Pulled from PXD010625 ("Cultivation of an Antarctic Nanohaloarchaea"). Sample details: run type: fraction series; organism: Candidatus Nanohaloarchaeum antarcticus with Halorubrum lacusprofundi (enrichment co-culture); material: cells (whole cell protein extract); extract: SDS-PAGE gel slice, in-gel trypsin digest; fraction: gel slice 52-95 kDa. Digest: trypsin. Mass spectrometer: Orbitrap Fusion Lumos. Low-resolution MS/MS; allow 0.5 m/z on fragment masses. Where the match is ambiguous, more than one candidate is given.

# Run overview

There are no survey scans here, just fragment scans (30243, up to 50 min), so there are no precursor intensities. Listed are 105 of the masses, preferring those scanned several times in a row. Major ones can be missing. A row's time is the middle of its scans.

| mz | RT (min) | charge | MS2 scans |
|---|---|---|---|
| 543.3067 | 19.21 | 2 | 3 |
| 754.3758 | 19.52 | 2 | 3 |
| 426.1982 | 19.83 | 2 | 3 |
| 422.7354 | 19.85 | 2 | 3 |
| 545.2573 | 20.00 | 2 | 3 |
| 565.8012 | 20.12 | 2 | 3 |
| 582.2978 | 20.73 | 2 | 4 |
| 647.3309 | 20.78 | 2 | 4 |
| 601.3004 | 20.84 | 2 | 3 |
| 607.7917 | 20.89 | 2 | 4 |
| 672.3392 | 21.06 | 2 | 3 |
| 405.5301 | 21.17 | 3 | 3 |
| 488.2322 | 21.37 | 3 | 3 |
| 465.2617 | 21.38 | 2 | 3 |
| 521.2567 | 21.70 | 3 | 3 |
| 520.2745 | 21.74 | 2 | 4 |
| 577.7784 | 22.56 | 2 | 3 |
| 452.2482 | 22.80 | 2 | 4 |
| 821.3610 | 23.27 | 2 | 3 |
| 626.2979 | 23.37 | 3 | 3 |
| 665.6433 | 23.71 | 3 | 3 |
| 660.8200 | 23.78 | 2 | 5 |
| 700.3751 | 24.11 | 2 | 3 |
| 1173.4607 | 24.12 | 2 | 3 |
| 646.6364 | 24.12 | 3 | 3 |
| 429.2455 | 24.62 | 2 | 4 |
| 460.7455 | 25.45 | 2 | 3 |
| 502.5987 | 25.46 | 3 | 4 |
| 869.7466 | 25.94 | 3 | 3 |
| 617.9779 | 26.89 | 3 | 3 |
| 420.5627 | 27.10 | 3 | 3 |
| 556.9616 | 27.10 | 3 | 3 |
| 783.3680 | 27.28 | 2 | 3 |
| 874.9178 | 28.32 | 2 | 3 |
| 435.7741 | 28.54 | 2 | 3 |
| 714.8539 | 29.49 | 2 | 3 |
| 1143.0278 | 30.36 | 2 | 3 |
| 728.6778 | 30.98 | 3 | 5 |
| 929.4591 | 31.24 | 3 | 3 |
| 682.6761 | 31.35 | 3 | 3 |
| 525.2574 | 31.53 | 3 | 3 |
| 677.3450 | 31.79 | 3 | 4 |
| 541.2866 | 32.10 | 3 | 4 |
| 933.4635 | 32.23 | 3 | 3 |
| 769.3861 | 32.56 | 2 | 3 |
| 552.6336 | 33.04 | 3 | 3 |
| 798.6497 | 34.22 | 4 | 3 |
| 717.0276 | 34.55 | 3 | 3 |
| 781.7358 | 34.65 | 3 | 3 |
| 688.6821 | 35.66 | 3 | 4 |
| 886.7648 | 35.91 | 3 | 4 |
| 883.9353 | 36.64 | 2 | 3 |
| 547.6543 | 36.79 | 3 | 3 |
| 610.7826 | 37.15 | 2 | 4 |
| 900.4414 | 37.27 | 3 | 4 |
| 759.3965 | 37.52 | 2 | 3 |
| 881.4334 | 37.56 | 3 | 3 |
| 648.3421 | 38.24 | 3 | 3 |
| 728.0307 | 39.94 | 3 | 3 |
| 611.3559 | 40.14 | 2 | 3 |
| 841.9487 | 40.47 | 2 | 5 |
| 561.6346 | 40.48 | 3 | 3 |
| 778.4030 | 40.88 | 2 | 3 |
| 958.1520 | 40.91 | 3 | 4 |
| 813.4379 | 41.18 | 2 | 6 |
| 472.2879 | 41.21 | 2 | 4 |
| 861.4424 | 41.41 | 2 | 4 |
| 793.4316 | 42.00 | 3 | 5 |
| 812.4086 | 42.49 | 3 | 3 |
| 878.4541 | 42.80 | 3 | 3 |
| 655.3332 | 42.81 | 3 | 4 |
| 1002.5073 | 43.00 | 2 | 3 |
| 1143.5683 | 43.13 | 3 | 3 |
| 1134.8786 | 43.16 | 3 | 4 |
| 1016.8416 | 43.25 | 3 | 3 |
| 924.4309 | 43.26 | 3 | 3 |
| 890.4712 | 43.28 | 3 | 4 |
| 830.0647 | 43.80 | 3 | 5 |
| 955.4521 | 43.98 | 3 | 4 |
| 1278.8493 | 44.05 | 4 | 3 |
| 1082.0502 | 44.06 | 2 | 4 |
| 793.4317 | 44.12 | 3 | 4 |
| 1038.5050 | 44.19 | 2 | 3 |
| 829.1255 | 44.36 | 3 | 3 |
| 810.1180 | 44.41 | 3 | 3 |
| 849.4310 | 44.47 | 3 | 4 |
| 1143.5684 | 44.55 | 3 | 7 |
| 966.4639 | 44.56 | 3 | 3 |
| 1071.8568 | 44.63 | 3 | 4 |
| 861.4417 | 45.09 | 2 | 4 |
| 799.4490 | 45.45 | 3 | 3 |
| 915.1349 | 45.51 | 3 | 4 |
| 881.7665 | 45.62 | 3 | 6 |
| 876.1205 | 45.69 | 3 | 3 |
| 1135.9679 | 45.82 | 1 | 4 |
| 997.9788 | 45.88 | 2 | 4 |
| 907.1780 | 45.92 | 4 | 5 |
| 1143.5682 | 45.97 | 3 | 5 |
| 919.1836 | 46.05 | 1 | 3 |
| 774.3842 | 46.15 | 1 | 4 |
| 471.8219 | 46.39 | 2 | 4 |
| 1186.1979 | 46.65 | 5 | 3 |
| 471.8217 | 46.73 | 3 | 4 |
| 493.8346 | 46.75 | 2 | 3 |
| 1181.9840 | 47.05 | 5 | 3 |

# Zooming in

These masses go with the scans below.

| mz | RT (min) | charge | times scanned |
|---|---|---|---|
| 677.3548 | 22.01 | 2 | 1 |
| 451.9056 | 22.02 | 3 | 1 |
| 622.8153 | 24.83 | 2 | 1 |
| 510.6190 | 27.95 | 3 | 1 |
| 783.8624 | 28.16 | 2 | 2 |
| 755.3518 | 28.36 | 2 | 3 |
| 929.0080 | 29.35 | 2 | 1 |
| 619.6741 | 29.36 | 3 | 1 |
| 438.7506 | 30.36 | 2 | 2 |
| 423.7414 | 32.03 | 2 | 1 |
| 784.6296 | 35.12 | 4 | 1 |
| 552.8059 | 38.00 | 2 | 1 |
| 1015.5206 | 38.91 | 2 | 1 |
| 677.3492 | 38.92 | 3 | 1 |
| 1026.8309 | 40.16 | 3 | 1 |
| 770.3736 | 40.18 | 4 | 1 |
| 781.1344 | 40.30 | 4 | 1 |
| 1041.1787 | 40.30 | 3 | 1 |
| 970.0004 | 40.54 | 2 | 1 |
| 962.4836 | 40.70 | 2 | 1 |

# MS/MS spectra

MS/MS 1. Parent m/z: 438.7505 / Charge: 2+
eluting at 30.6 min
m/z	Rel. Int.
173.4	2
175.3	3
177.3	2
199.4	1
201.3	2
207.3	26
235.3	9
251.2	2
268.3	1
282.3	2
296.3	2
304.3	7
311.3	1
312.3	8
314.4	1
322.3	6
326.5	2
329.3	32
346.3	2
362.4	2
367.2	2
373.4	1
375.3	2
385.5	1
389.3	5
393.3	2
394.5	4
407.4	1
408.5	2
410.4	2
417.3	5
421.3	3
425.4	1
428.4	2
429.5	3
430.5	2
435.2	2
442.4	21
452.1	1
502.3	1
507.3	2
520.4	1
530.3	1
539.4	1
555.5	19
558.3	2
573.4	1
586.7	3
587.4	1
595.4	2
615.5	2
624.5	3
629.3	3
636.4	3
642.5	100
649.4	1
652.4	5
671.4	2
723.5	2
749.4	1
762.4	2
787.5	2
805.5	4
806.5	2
Match: AYSLIPGR
Confidence: 0.99
Not ruled out: none in contention
Interpreted peaks: y1 at 175.3; y3 at 329.3; y4 at 442.4; y5 at 555.5; y6 at 642.5; y7 at 805.5; b2 at 235.3; b3 at 322.3; y3-NH3 at 312.3; y6-H2O at 624.5; b3-H2O at 304.3; b4-H2O at 417.3; a2 at 207.3; y7 isotope at 806.5

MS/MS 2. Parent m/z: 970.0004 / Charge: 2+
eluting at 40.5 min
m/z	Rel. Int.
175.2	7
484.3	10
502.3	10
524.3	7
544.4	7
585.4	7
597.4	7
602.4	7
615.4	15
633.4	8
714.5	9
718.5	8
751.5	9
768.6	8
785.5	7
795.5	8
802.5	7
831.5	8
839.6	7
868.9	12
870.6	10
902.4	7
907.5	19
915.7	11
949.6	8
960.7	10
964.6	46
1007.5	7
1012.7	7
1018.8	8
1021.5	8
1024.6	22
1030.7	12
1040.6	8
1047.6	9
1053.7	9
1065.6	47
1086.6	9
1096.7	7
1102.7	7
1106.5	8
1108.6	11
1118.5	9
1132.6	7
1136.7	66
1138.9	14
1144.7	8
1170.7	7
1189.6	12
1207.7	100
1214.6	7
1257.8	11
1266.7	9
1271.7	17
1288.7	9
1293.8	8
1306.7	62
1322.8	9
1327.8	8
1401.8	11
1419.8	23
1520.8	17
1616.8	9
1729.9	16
Match: EAFATLVAATGGVNIFSDR
Confidence: 0.99
Not ruled out: none in contention
Interpreted peaks: y1 at 175.2; y4 at 524.3; y6 at 751.5; y8 at 907.5; y9 at 964.6; y10 at 1065.6; y11 at 1136.7; y12 at 1207.7; y13 at 1306.7; y14 at 1419.8; y15 at 1520.8; b6 at 633.4; y10-H2O at 1047.6; y12-H2O at 1189.6; y13-H2O at 1288.7; y14-H2O at 1401.8; b5-H2O at 502.3; b6-H2O at 615.4; b7-H2O at 714.5; b8-H2O at 785.5; b13-H2O at 1170.7

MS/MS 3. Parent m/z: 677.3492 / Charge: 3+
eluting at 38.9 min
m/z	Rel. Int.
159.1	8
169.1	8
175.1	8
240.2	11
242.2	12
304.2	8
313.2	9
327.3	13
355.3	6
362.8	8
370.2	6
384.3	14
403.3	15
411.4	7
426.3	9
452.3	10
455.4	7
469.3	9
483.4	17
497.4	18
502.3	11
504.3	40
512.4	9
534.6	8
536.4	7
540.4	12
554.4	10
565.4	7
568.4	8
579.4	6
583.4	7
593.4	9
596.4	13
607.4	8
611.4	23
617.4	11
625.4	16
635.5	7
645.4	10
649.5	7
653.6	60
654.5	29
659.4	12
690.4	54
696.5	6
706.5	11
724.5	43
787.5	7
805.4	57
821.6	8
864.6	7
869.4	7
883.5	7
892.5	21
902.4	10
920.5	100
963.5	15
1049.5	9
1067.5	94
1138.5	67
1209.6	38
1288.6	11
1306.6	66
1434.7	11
Match: IGALAAVGAPAAFDDWTVER
Confidence: 0.99
Not ruled out: none in contention
Interpreted peaks: y1 at 175.1; y2 at 304.2; y3 at 403.3; y4 at 504.3; y5 at 690.4; y6 at 805.4; y7 at 920.5; y8 at 1067.5; y8 2+ at 534.6; y9 at 1138.5; y10 at 1209.6; y11 at 1306.6; y11 2+ at 653.6; y13 at 1434.7; b3 at 242.2; b4 at 355.3; b5 at 426.3; b6 at 497.4; b7 at 596.4; b9 at 724.5; b9 2+ at 362.8; b10 at 821.6; b10 2+ at 411.4; b11 at 892.5; b12 at 963.5; y6-H2O at 787.5; y7-H2O at 902.4; y8-H2O at 1049.5; b7-NH3 at 579.4; b8-H2O at 635.5; b9-H2O at 706.5; a7 at 568.4; a8 at 625.4; a9 at 696.5; a4 or b8 2+ at 327.3; imm W at 159.1

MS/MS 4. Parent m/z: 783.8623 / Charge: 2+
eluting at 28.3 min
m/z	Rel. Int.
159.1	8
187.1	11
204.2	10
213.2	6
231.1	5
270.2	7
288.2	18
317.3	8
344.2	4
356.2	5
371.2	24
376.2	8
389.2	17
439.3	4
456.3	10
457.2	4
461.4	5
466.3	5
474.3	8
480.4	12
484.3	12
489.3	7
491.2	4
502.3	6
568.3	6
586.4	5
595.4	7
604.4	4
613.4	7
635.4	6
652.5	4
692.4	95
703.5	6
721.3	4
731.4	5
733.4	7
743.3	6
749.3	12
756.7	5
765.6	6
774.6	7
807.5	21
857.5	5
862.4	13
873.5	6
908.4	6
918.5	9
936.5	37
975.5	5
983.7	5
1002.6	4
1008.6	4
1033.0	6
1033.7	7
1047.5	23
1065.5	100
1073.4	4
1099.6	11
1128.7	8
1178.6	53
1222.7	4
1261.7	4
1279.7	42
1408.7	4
Match: unknown

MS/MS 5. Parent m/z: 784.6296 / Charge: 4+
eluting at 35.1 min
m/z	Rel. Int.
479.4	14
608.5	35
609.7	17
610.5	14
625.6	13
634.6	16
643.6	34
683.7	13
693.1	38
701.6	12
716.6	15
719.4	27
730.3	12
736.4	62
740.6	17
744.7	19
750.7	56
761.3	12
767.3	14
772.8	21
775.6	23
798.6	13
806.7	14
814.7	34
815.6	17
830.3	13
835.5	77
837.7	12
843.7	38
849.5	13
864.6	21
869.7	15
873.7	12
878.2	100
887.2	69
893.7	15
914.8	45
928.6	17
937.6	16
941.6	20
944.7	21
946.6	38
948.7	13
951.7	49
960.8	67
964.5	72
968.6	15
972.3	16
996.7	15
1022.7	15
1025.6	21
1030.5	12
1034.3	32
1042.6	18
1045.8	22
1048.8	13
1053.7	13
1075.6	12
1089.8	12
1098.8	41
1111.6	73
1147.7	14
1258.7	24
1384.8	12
Match: KPYDMKDVIGSVVD[Carbamidomethyl]EGSFFEVQENFAK
Confidence: 0.15
Not ruled out: KPYDMKDVIGSVVDE[Carbamidomethyl]GSFFEVQENFAK 0.10; KPYD[Carbamidomethyl]MKDVIGSVVDEGSFFEVQENFAK 0.10; KPYDMKD[Carbamidomethyl]VIGSVVDEGSFFEVQENFAK 0.10
The doubt is over which residue is modified.
Interpreted peaks under the best match: y4 at 479.4; y5 at 608.5; y6 at 736.4; y7 at 835.5; y8 at 964.5; y9 at 1111.6; y10 at 1258.7; y16 2+ at 951.7; y23 3+ at 878.2; b10 at 1147.7; y6-NH3 at 719.4; b22 3+ or y14-H2O 2+ at 843.7

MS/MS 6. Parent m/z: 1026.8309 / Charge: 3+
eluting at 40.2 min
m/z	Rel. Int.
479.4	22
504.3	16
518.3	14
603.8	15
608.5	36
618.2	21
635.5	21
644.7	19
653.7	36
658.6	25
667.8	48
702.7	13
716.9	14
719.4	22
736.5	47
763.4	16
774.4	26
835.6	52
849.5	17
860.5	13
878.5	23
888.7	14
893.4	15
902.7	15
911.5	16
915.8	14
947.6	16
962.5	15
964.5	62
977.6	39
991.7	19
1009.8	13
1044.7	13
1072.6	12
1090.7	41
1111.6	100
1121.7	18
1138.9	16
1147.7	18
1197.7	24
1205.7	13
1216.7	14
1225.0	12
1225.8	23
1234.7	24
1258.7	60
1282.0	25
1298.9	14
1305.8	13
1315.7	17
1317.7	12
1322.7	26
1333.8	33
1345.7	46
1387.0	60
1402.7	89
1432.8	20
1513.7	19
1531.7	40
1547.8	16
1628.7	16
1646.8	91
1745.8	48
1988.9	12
Match: KPYDMKDVIGSVVDEGSFFEVQENFAK
Confidence: 0.99
Not ruled out: none in contention
Interpreted peaks: y4 at 479.4; y5 at 608.5; y6 at 736.5; y7 at 835.6; y8 at 964.5; y9 at 1111.6; y10 at 1258.7; y11 at 1345.7; y12 at 1402.7; y13 at 1531.7; y14 at 1646.8; y15 at 1745.8; y18 at 1988.9; b4 at 504.3; b5 at 635.5; b6 at 763.4; b7 at 878.5; b8 at 977.6; b9 at 1090.7; b10 at 1147.7; b11 at 1234.7; b12 at 1333.8; b12 2+ at 667.8; b13 at 1432.8; b13 2+ at 716.9; b14 at 1547.8; b14 2+ at 774.4; y6-NH3 at 719.4; y8-NH3 at 947.6; y13-H2O at 1513.7; b7-H2O at 860.5; b9-H2O at 1072.6; b11-H2O at 1216.7; b12-H2O at 1315.7; a12 at 1305.8; b11 2+ or b5-NH3 at 618.2

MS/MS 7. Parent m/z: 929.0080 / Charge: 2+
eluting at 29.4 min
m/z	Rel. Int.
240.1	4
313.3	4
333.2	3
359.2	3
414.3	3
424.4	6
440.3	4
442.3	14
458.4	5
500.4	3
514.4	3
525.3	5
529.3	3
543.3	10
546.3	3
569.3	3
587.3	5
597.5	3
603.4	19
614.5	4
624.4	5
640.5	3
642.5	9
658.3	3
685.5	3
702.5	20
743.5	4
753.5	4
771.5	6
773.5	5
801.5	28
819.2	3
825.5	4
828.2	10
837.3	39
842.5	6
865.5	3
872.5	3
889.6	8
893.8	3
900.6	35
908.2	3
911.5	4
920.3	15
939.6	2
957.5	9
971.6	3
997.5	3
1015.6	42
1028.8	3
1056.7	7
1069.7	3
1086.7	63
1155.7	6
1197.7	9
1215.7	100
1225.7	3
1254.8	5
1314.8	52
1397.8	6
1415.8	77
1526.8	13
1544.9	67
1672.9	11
Match: AIKETVEADVVVGNVGTR
Confidence: 0.99
Not ruled out: none in contention
Interpreted peaks: y3 at 333.2; y5 at 546.3; y6 at 603.4; y7 at 702.5; y8 at 801.5; y9 at 900.6; y10 at 1015.6; y11 at 1086.7; y12 at 1215.7; y13 at 1314.8; y14 at 1415.8; y15 at 1544.9; y16 at 1672.9; y16 2+ at 837.3; y17 2+ at 893.8; b3 at 313.3; b4 at 442.3; b5 at 543.3; b6 at 642.5; b7 at 771.5; b8 at 842.5; b9 at 957.5; b10 at 1056.7; b11 at 1155.7; b12 at 1254.8; y5-NH3 at 529.3; y7-NH3 at 685.5; y11-NH3 at 1069.7; y12-H2O at 1197.7; y15-H2O at 1526.8; y16-H2O 2+ at 828.2; b4-H2O at 424.4; b5-H2O at 525.3; b6-H2O at 624.4; b7-H2O at 753.5; b8-NH3 at 825.5; b9-H2O at 939.6; a6 at 614.5; a7 at 743.5; precursor-H2O 2+ at 920.3

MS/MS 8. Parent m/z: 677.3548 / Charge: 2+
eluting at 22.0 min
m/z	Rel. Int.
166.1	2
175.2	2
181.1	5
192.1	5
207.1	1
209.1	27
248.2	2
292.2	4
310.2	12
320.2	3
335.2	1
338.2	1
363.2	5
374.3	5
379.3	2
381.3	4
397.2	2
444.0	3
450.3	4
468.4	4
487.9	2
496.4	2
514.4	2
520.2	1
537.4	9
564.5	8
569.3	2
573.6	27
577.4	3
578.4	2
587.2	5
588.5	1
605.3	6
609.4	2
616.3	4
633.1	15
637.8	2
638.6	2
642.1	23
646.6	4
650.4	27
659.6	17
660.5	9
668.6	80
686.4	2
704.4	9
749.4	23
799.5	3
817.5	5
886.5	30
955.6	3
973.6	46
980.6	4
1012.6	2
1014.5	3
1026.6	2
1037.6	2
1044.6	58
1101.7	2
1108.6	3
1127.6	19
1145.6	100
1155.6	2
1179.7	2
Match: AHTASHVLYGAAR
Confidence: 0.99
Not ruled out: none in contention
Interpreted peaks: y1 at 175.2; y4 at 374.3; y5 at 537.4; y6 at 650.4; y7 at 749.4; y8 at 886.5; y8 2+ at 444.0; y9 at 973.6; y10 at 1044.6; y11 at 1145.6; y11 2+ at 573.6; y12 2+ at 642.1; b2 at 209.1; b3 at 310.2; b4 at 381.3; b5 at 468.4; b6 at 605.3; b7 at 704.4; b8 at 817.5; b9 at 980.6; b10 at 1037.6; b11 at 1108.6; b12 at 1179.7; y9-H2O at 955.6; y10-H2O at 1026.6; y11-H2O at 1127.6; y12-H2O 2+ at 633.1; b2-NH3 at 192.1; b3-H2O at 292.2; b4-H2O at 363.2; b5-H2O at 450.3; b6-H2O at 587.2; b7-H2O at 686.4; b8-H2O at 799.5; a2 at 181.1; precursor-H2O 2+ at 668.6

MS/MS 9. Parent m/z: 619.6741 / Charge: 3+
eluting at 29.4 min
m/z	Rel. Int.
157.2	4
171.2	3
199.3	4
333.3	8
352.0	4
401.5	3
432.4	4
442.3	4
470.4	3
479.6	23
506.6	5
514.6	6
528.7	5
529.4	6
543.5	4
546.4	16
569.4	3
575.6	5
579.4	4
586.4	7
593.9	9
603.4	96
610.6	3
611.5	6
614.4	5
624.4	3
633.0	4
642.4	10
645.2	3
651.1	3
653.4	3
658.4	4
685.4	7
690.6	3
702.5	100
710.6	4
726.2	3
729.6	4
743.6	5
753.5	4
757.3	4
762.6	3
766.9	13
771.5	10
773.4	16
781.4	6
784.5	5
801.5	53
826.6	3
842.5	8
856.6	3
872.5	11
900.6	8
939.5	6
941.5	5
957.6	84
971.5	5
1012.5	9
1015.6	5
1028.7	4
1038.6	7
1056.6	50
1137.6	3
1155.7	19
The same neutral mass as scan 7, at another charge and at about the same time. Shared peaks include that scan's b11, y3, y5, y6, y7, y8, y9 and y10.
Match: AIKETVEADVVVGNVGTR
Confidence: 0.99
Not ruled out: none in contention
Interpreted peaks: y3 at 333.3; y4 at 432.4; y5 at 546.4; y6 at 603.4; y7 at 702.5; y8 at 801.5; y9 at 900.6; y10 at 1015.6; b4 at 442.3; b5 at 543.5; b6 at 642.4; b7 at 771.5; b8 at 842.5; b9 at 957.6; b9 2+ at 479.6; b10 at 1056.6; b11 at 1155.7; y6-NH3 at 586.4; y7-NH3 at 685.4; y8-NH3 at 784.5; b7-H2O at 753.5; b9-H2O at 939.5; b10-H2O at 1038.6

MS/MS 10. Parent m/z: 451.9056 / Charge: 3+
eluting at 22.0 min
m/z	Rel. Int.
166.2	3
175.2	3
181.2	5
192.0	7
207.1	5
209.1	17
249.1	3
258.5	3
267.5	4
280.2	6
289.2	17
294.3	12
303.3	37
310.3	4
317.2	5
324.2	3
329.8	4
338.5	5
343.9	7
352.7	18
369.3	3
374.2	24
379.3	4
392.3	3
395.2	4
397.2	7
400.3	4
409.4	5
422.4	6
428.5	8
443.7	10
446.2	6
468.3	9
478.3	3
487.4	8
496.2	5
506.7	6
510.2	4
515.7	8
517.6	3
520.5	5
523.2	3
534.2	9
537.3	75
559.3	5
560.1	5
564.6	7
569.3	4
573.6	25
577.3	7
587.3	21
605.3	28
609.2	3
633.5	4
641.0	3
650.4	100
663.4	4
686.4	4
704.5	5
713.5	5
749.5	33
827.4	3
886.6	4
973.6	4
Same neutral mass as scan 8, in a different charge state and at about the same time. The peaks in common include scan 8's y4, y5, y6, y7, y8, y8 2+, y9 and y11 2+.
Match: AHTASHVLYGAAR
Confidence: 0.99
Not ruled out: none in contention
Interpreted peaks: y1 at 175.2; y4 at 374.2; y5 at 537.3; y6 at 650.4; y7 at 749.5; y8 at 886.6; y8 2+ at 443.7; y9 at 973.6; y9 2+ at 487.4; y11 2+ at 573.6; y12 3+ at 428.5; b2 at 209.1; b3 at 310.3; b5 at 468.3; b6 at 605.3; b6 2+ at 303.3; b7 at 704.5; b7 2+ at 352.7; b8 2+ at 409.4; b6-H2O at 587.3; b6-H2O 2+ at 294.3; b7-H2O at 686.4; a2 at 181.2

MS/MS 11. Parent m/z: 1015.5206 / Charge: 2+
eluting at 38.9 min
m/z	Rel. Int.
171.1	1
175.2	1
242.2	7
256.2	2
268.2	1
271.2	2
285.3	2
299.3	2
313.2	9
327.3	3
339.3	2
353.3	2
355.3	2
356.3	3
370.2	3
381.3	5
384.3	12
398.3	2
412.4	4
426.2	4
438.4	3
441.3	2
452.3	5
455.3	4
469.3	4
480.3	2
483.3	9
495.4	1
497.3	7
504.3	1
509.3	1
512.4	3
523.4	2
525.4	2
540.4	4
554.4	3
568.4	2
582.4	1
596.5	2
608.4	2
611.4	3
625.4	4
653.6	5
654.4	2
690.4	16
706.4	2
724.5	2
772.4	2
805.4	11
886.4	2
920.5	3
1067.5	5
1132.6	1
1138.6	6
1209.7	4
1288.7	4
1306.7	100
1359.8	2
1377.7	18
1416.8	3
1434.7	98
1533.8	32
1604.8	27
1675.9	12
Same neutral mass as scan 3, at another charge and at about the same time. The peaks in common include scan 3's y5, y6, y7, y8, y9, y10, y11 and y13.
Match: IGALAAVGAPAAFDDWTVER
Confidence: 0.99
Not ruled out: none in contention
Interpreted peaks: y1 at 175.2; y4 at 504.3; y5 at 690.4; y6 at 805.4; y7 at 920.5; y8 at 1067.5; y9 at 1138.6; y10 at 1209.7; y11 at 1306.7; y12 at 1377.7; y13 at 1434.7; y14 at 1533.8; y15 at 1604.8; y16 at 1675.9; b2 at 171.1; b3 at 242.2; b4 at 355.3; b5 at 426.2; b6 at 497.3; b7 at 596.5; b8 at 653.6; y11-H2O at 1288.7; y13-H2O at 1416.8; b6-NH3 at 480.3; b9-H2O at 706.4; a4 at 327.3; a5 at 398.3; a6 at 469.3; a8 at 625.4

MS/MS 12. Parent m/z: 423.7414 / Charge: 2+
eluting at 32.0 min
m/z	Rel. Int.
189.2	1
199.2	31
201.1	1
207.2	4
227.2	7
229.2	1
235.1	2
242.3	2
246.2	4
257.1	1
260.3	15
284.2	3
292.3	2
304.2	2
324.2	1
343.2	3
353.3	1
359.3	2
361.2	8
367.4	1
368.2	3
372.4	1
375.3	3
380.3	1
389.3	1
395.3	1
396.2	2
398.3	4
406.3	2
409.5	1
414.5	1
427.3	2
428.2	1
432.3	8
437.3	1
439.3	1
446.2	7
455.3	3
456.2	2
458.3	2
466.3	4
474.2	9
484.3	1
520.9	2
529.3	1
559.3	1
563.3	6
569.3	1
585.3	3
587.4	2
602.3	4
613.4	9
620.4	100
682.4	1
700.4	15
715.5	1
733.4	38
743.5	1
Match: LLGMGDLK
Confidence: 0.99
Not ruled out: none in contention
Interpreted peaks: y2 at 260.3; y3 at 375.3; y4 at 432.3; y5 at 563.3; y6 at 620.4; y7 at 733.4; b2 at 227.2; b3 at 284.2; b7 at 700.4; y6-H2O at 602.3; b4-NH3 at 398.3; b5-NH3 at 455.3; a2 at 199.2

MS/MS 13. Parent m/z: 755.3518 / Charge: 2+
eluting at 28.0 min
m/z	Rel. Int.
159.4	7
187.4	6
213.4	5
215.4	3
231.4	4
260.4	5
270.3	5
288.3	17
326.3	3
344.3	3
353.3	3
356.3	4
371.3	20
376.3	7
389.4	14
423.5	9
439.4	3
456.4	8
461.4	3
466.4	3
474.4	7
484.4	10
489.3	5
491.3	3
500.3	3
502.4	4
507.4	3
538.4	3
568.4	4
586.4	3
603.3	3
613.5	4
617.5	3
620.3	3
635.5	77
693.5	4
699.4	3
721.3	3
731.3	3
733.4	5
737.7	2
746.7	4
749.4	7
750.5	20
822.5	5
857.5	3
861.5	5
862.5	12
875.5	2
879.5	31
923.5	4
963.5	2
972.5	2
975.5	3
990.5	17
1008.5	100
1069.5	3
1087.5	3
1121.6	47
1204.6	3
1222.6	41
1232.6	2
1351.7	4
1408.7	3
Match: TGETLEEDPDYIK
Confidence: 0.99
Not ruled out: none in contention
Interpreted peaks: y2 at 260.4; y3 at 423.5; y4 at 538.4; y5 at 635.5; y6 at 750.5; y7 at 879.5; y8 at 1008.5; y9 at 1121.6; y10 at 1222.6; y11 at 1351.7; y12 at 1408.7; b2 at 159.4; b3 at 288.3; b4 at 389.4; b5 at 502.4; b8 at 875.5; b9 at 972.5; b10 at 1087.5; y5-H2O at 617.5; y6-NH3 at 733.4; y7-H2O at 861.5; y7-NH3 at 862.5; y8-H2O at 990.5; y10-H2O at 1204.6; b3-H2O at 270.3; b4-H2O at 371.3; b5-H2O at 484.4; b6-H2O at 613.5; b8-H2O at 857.5; b10-H2O at 1069.5; b11-H2O at 1232.6; a5 at 474.4

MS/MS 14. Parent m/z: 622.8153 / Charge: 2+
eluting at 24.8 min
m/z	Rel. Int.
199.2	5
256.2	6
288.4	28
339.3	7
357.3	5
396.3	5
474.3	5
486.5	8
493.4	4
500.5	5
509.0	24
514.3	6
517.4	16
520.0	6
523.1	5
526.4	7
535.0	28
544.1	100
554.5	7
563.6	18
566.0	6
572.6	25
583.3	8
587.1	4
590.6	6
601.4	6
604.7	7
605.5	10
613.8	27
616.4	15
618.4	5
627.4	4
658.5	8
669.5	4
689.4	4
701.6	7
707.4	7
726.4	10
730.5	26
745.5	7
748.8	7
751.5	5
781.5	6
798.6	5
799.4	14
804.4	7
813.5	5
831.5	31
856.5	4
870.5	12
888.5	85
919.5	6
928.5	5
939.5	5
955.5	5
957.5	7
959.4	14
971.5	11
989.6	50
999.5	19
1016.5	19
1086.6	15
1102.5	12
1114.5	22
Match: TGPTGTNVNDLR
Confidence: 0.99
Not ruled out: none in contention
Interpreted peaks: y2 at 288.4; y4 at 517.4; y5 at 616.4; y6 at 730.5; y7 at 831.5; y8 at 888.5; y9 at 989.6; y10 at 1086.6; y10 2+ at 544.1; y11 2+ at 572.6; b3 at 256.2; b4 at 357.3; b10 at 957.5; y7-H2O at 813.5; y8-H2O at 870.5; y9-H2O at 971.5; y10-H2O 2+ at 535.0; y11-H2O 2+ at 563.6; b4-H2O at 339.3; b5-H2O at 396.3; b10-H2O at 939.5; a7 at 601.4; precursor-H2O 2+ at 613.8

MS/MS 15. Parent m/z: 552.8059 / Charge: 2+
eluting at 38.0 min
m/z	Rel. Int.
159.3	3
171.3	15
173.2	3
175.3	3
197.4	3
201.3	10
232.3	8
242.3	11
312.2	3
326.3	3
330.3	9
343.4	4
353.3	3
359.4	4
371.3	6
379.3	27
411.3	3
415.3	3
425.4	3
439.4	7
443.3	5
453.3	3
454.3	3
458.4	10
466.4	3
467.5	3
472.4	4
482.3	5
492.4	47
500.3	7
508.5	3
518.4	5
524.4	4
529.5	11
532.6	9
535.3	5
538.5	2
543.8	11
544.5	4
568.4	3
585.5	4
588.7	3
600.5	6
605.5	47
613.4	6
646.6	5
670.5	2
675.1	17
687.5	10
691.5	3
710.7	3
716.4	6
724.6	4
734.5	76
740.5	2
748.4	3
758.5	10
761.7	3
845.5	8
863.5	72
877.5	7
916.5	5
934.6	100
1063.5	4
Match: GLAEEILFGR
Confidence: 0.99
Not ruled out: none in contention
Interpreted peaks: y1 at 175.3; y2 at 232.3; y3 at 379.3; y4 at 492.4; y5 at 605.5; y6 at 734.5; y7 at 863.5; y8 at 934.6; y9 2+ at 524.4; b2 at 171.3; b3 at 242.3; b4 at 371.3; b5 at 500.3; b6 at 613.4; y6-H2O at 716.4; y8-H2O at 916.5; b4-H2O at 353.3; b5-H2O at 482.3; a4 at 343.4; a5 at 472.4; a6 at 585.5; y7-H2O or a8 at 845.5; precursor-H2O 2+ at 543.8

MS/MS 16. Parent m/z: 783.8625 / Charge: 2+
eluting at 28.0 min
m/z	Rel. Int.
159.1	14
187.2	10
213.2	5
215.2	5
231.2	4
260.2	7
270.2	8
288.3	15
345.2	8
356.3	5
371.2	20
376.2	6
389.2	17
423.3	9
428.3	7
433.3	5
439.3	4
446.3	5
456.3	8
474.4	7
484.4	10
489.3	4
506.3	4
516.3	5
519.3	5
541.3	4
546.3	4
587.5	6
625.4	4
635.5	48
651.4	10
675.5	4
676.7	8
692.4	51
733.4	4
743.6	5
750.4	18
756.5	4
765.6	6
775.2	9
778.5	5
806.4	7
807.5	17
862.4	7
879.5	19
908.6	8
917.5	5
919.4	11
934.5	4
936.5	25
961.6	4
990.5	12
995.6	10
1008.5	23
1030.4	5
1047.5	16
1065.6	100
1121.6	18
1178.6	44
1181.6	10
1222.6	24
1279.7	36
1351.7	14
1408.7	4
Match: TGETLEEDPD[Carbamidomethyl]YIK
Confidence: 0.30
Not ruled out: TGETLEED[Carbamidomethyl]PDYIK 0.15; TGETLEE[Carbamidomethyl]DPDYIK 0.15; TGETLE[Carbamidomethyl]EDPDYIK 0.10
The doubt is over which residue is modified.
Interpreted peaks under the best match: y3 at 423.3; y5 at 692.4; y6 at 807.5; y7 at 936.5; y8 at 1065.6; y9 at 1178.6; y10 at 1279.7; y11 at 1408.7; y12 2+ at 733.4; b2 at 159.1; b3 at 288.3; b4 at 389.2; y5-NH3 at 675.5; y7-NH3 at 919.4; y8-H2O at 1047.5; b3-H2O at 270.2; b4-H2O at 371.2; b5-H2O at 484.4; a5 at 474.4; precursor-H2O 2+ at 775.2

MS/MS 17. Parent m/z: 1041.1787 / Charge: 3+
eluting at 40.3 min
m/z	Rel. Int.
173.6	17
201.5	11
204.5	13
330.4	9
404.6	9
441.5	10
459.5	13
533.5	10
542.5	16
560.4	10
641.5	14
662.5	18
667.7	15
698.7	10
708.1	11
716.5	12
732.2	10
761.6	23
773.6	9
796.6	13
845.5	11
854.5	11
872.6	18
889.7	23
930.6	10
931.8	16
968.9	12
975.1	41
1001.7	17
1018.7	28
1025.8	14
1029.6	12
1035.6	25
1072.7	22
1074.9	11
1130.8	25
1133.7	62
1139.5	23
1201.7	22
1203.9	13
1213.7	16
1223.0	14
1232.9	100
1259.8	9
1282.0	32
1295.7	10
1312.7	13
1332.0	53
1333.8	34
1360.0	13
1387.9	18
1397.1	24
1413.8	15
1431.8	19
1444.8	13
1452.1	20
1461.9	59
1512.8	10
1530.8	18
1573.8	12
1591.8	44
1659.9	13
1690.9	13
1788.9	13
Match: TVEETVGEKVEETVEETVDEKVEETVGK
Confidence: 0.99
Not ruled out: none in contention
Interpreted peaks: y5 at 533.5; y6 at 662.5; y7 at 761.6; y8 at 889.7; y9 at 1018.7; y10 at 1133.7; y11 at 1232.9; y12 at 1333.8; y12 2+ at 667.7; y13 2+ at 732.2; y14 at 1591.8; y14 2+ at 796.6; y15 at 1690.9; y18 2+ at 1025.8; y20 2+ at 1139.5; y21 2+ at 1203.9; y23 2+ at 1282.0; y24 2+ at 1332.0; y25 2+ at 1397.1; y25 3+ at 931.8; b5 at 560.4; b7 at 716.5; b8 at 845.5; b10 at 1072.7; b11 at 1201.7; b13 at 1431.8; b14 at 1530.8; b15 at 1659.9; b16 at 1788.9; b24 2+ at 1360.0; y8-NH3 at 872.6; y9-NH3 at 1001.7; y13-H2O at 1444.8; y25-H2O 2+ at 1387.9; b5-H2O at 542.5; b12-H2O at 1312.7; b13-H2O at 1413.8; b14-H2O at 1512.8; b3 or b6 2+ at 330.4; precursor-H2O 3+ at 1035.6

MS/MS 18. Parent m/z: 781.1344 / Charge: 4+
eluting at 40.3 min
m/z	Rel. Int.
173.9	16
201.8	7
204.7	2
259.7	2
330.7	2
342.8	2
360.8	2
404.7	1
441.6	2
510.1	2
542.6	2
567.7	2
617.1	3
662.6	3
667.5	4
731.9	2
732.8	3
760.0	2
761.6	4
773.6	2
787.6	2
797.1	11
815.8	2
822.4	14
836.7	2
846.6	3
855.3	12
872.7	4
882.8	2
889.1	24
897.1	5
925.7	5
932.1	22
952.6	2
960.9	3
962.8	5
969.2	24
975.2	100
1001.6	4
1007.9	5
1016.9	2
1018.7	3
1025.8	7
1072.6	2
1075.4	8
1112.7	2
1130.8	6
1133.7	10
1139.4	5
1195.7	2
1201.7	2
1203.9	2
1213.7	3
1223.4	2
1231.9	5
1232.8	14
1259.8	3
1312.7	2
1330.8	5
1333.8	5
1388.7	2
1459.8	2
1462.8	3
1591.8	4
Same neutral mass as scan 17, at another charge and at about the same time. The peaks in common include that scan's y9, y10, y11, y12, y12 2+, y14, y18 2+ and y20 2+.
Match: TVEETVGEKVEETVEETVDEKVEETVGK
Confidence: 0.99
Not ruled out: none in contention
Interpreted peaks: y7 at 761.6; y9 at 1018.7; y10 at 1133.7; y11 at 1232.8; y11 2+ at 617.1; y12 at 1333.8; y12 2+ at 667.5; y13 at 1462.8; y14 at 1591.8; y18 2+ at 1025.8; y19 2+ at 1075.4; y20 2+ at 1139.4; y27 3+ at 1007.9; b10 at 1072.6; b11 at 1201.7; b12 at 1330.8; y9-NH3 at 1001.6

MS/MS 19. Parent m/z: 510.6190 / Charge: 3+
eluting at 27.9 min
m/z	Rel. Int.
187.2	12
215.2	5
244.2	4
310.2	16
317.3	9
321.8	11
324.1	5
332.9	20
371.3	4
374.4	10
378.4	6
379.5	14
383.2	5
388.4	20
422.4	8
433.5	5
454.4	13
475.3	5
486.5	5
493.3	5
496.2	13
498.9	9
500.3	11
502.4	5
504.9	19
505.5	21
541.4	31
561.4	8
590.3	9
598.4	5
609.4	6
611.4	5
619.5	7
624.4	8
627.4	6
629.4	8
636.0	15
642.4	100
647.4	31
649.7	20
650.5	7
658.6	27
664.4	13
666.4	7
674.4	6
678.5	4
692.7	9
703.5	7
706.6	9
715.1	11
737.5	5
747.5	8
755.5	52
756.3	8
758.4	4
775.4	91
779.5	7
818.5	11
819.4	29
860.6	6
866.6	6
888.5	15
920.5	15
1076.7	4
Match: TIREFQITSHGLK
Confidence: 0.99
Not ruled out: none in contention
Interpreted peaks: y3 at 317.3; y4 at 454.4; y5 at 541.4; y6 at 642.4; y6 2+ at 321.8; y7 at 755.5; y7 2+ at 378.4; y11 2+ at 658.6; y12 2+ at 715.1; b2 at 215.2; b3 at 371.3; b4 at 500.3; b5 at 647.4; b6 at 775.4; b6 2+ at 388.4; b7 at 888.5; b9 at 1076.7; b11 2+ at 636.0; b12 2+ at 692.7; y6-H2O at 624.4; y7-H2O at 737.5; b5-H2O at 629.4; b6-NH3 at 758.4; b6-H2O 2+ at 379.5; b10-H2O 2+ at 598.4; a2 at 187.2; precursor-H2O 3+ at 504.9; y7 isotope at 756.3

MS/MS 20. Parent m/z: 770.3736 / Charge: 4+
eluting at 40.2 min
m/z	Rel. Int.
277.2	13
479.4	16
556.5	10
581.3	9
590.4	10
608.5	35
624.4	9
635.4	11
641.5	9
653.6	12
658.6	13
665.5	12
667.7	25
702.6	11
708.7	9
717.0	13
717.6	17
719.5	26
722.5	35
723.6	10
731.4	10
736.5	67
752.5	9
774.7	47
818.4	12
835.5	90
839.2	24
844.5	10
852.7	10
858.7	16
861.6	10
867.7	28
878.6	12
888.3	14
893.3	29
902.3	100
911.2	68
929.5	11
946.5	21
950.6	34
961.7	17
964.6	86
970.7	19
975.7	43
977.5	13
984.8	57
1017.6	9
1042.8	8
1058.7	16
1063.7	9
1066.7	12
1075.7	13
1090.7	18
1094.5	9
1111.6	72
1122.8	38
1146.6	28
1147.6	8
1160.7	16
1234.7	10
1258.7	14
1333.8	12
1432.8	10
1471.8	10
Same neutral mass as scan 6, at another charge and at about the same time. Shared peaks include that scan's b14 2+, y4, y5, y6, y7, y8, y9 and y10.
Match: KPYDMKDVIGSVVDEGSFFEVQENFAK
Confidence: 0.99
Not ruled out: none in contention
Interpreted peaks: y4 at 479.4; y5 at 608.5; y6 at 736.5; y7 at 835.5; y8 at 964.6; y9 at 1111.6; y9 2+ at 556.5; y10 at 1258.7; b5 at 635.4; b7 at 878.6; b8 at 977.5; b9 at 1090.7; b11 at 1234.7; b12 at 1333.8; b12 2+ at 667.7; b13 at 1432.8; b13 2+ at 717.0; b14 2+ at 774.7; b15 2+ at 839.2; b16 2+ at 867.7; b17 2+ at 911.2; b18 2+ at 984.8; b20 2+ at 1122.8; y5-H2O at 590.4; y6-NH3 at 719.5; y8-H2O at 946.5; y19-H2O 2+ at 1042.8; b16-H2O 2+ at 858.7; b17-H2O 2+ at 902.3; b18-H2O 2+ at 975.7

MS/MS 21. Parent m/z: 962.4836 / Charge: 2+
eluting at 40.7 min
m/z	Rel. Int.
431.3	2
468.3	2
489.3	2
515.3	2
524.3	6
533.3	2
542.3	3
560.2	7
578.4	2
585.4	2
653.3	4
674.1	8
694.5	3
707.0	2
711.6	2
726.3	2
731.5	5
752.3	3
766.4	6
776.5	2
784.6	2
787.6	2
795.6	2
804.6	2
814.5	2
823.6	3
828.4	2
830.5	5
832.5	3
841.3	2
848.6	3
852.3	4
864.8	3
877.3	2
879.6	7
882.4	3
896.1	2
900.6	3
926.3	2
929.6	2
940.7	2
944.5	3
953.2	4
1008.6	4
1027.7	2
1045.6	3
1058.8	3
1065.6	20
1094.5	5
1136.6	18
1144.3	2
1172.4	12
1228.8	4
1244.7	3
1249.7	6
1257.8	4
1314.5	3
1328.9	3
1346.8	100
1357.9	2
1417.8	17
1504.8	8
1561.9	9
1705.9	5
Match: FAGSGSAPLAGEILEWYR
Confidence: 0.99
Not ruled out: none in contention
Interpreted peaks: y3 at 524.3; y4 at 653.3; y5 at 766.4; y6 at 879.6; y7 at 1008.6; y8 at 1065.6; y9 at 1136.6; y10 at 1249.7; y11 at 1346.8; y11 2+ at 674.1; y12 at 1417.8; y13 at 1504.8; y14 at 1561.9; y16 at 1705.9; b7 at 578.4; b12 at 1045.6; y11-H2O at 1328.9; b6-H2O at 489.3; b7-H2O at 560.2

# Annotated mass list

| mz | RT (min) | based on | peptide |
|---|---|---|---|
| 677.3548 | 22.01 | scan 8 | AHTASHVLYGAAR |
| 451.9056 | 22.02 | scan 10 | AHTASHVLYGAAR |
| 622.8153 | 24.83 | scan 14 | TGPTGTNVNDLR |
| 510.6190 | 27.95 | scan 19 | TIREFQITSHGLK |
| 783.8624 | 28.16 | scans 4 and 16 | TGETLEEDPD[Carbamidomethyl]YIK (only a guess) |
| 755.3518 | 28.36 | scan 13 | TGETLEEDPDYIK |
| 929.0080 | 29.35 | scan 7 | AIKETVEADVVVGNVGTR |
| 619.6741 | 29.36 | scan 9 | AIKETVEADVVVGNVGTR |
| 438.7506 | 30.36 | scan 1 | AYSLIPGR |
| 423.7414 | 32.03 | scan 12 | LLGMGDLK |
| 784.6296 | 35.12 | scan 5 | KPYDMKDVIGSVVD[Carbamidomethyl]EGSFFEVQENFAK (only a guess) |
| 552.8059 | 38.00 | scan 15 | GLAEEILFGR |
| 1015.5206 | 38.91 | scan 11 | IGALAAVGAPAAFDDWTVER |
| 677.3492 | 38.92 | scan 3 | IGALAAVGAPAAFDDWTVER |
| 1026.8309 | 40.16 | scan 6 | KPYDMKDVIGSVVDEGSFFEVQENFAK |
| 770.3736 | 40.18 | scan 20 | KPYDMKDVIGSVVDEGSFFEVQENFAK |
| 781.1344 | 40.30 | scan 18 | TVEETVGEKVEETVEETVDEKVEETVGK |
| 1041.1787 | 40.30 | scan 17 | TVEETVGEKVEETVEETVDEKVEETVGK |
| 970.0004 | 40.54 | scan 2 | EAFATLVAATGGVNIFSDR |
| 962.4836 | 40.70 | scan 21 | FAGSGSAPLAGEILEWYR |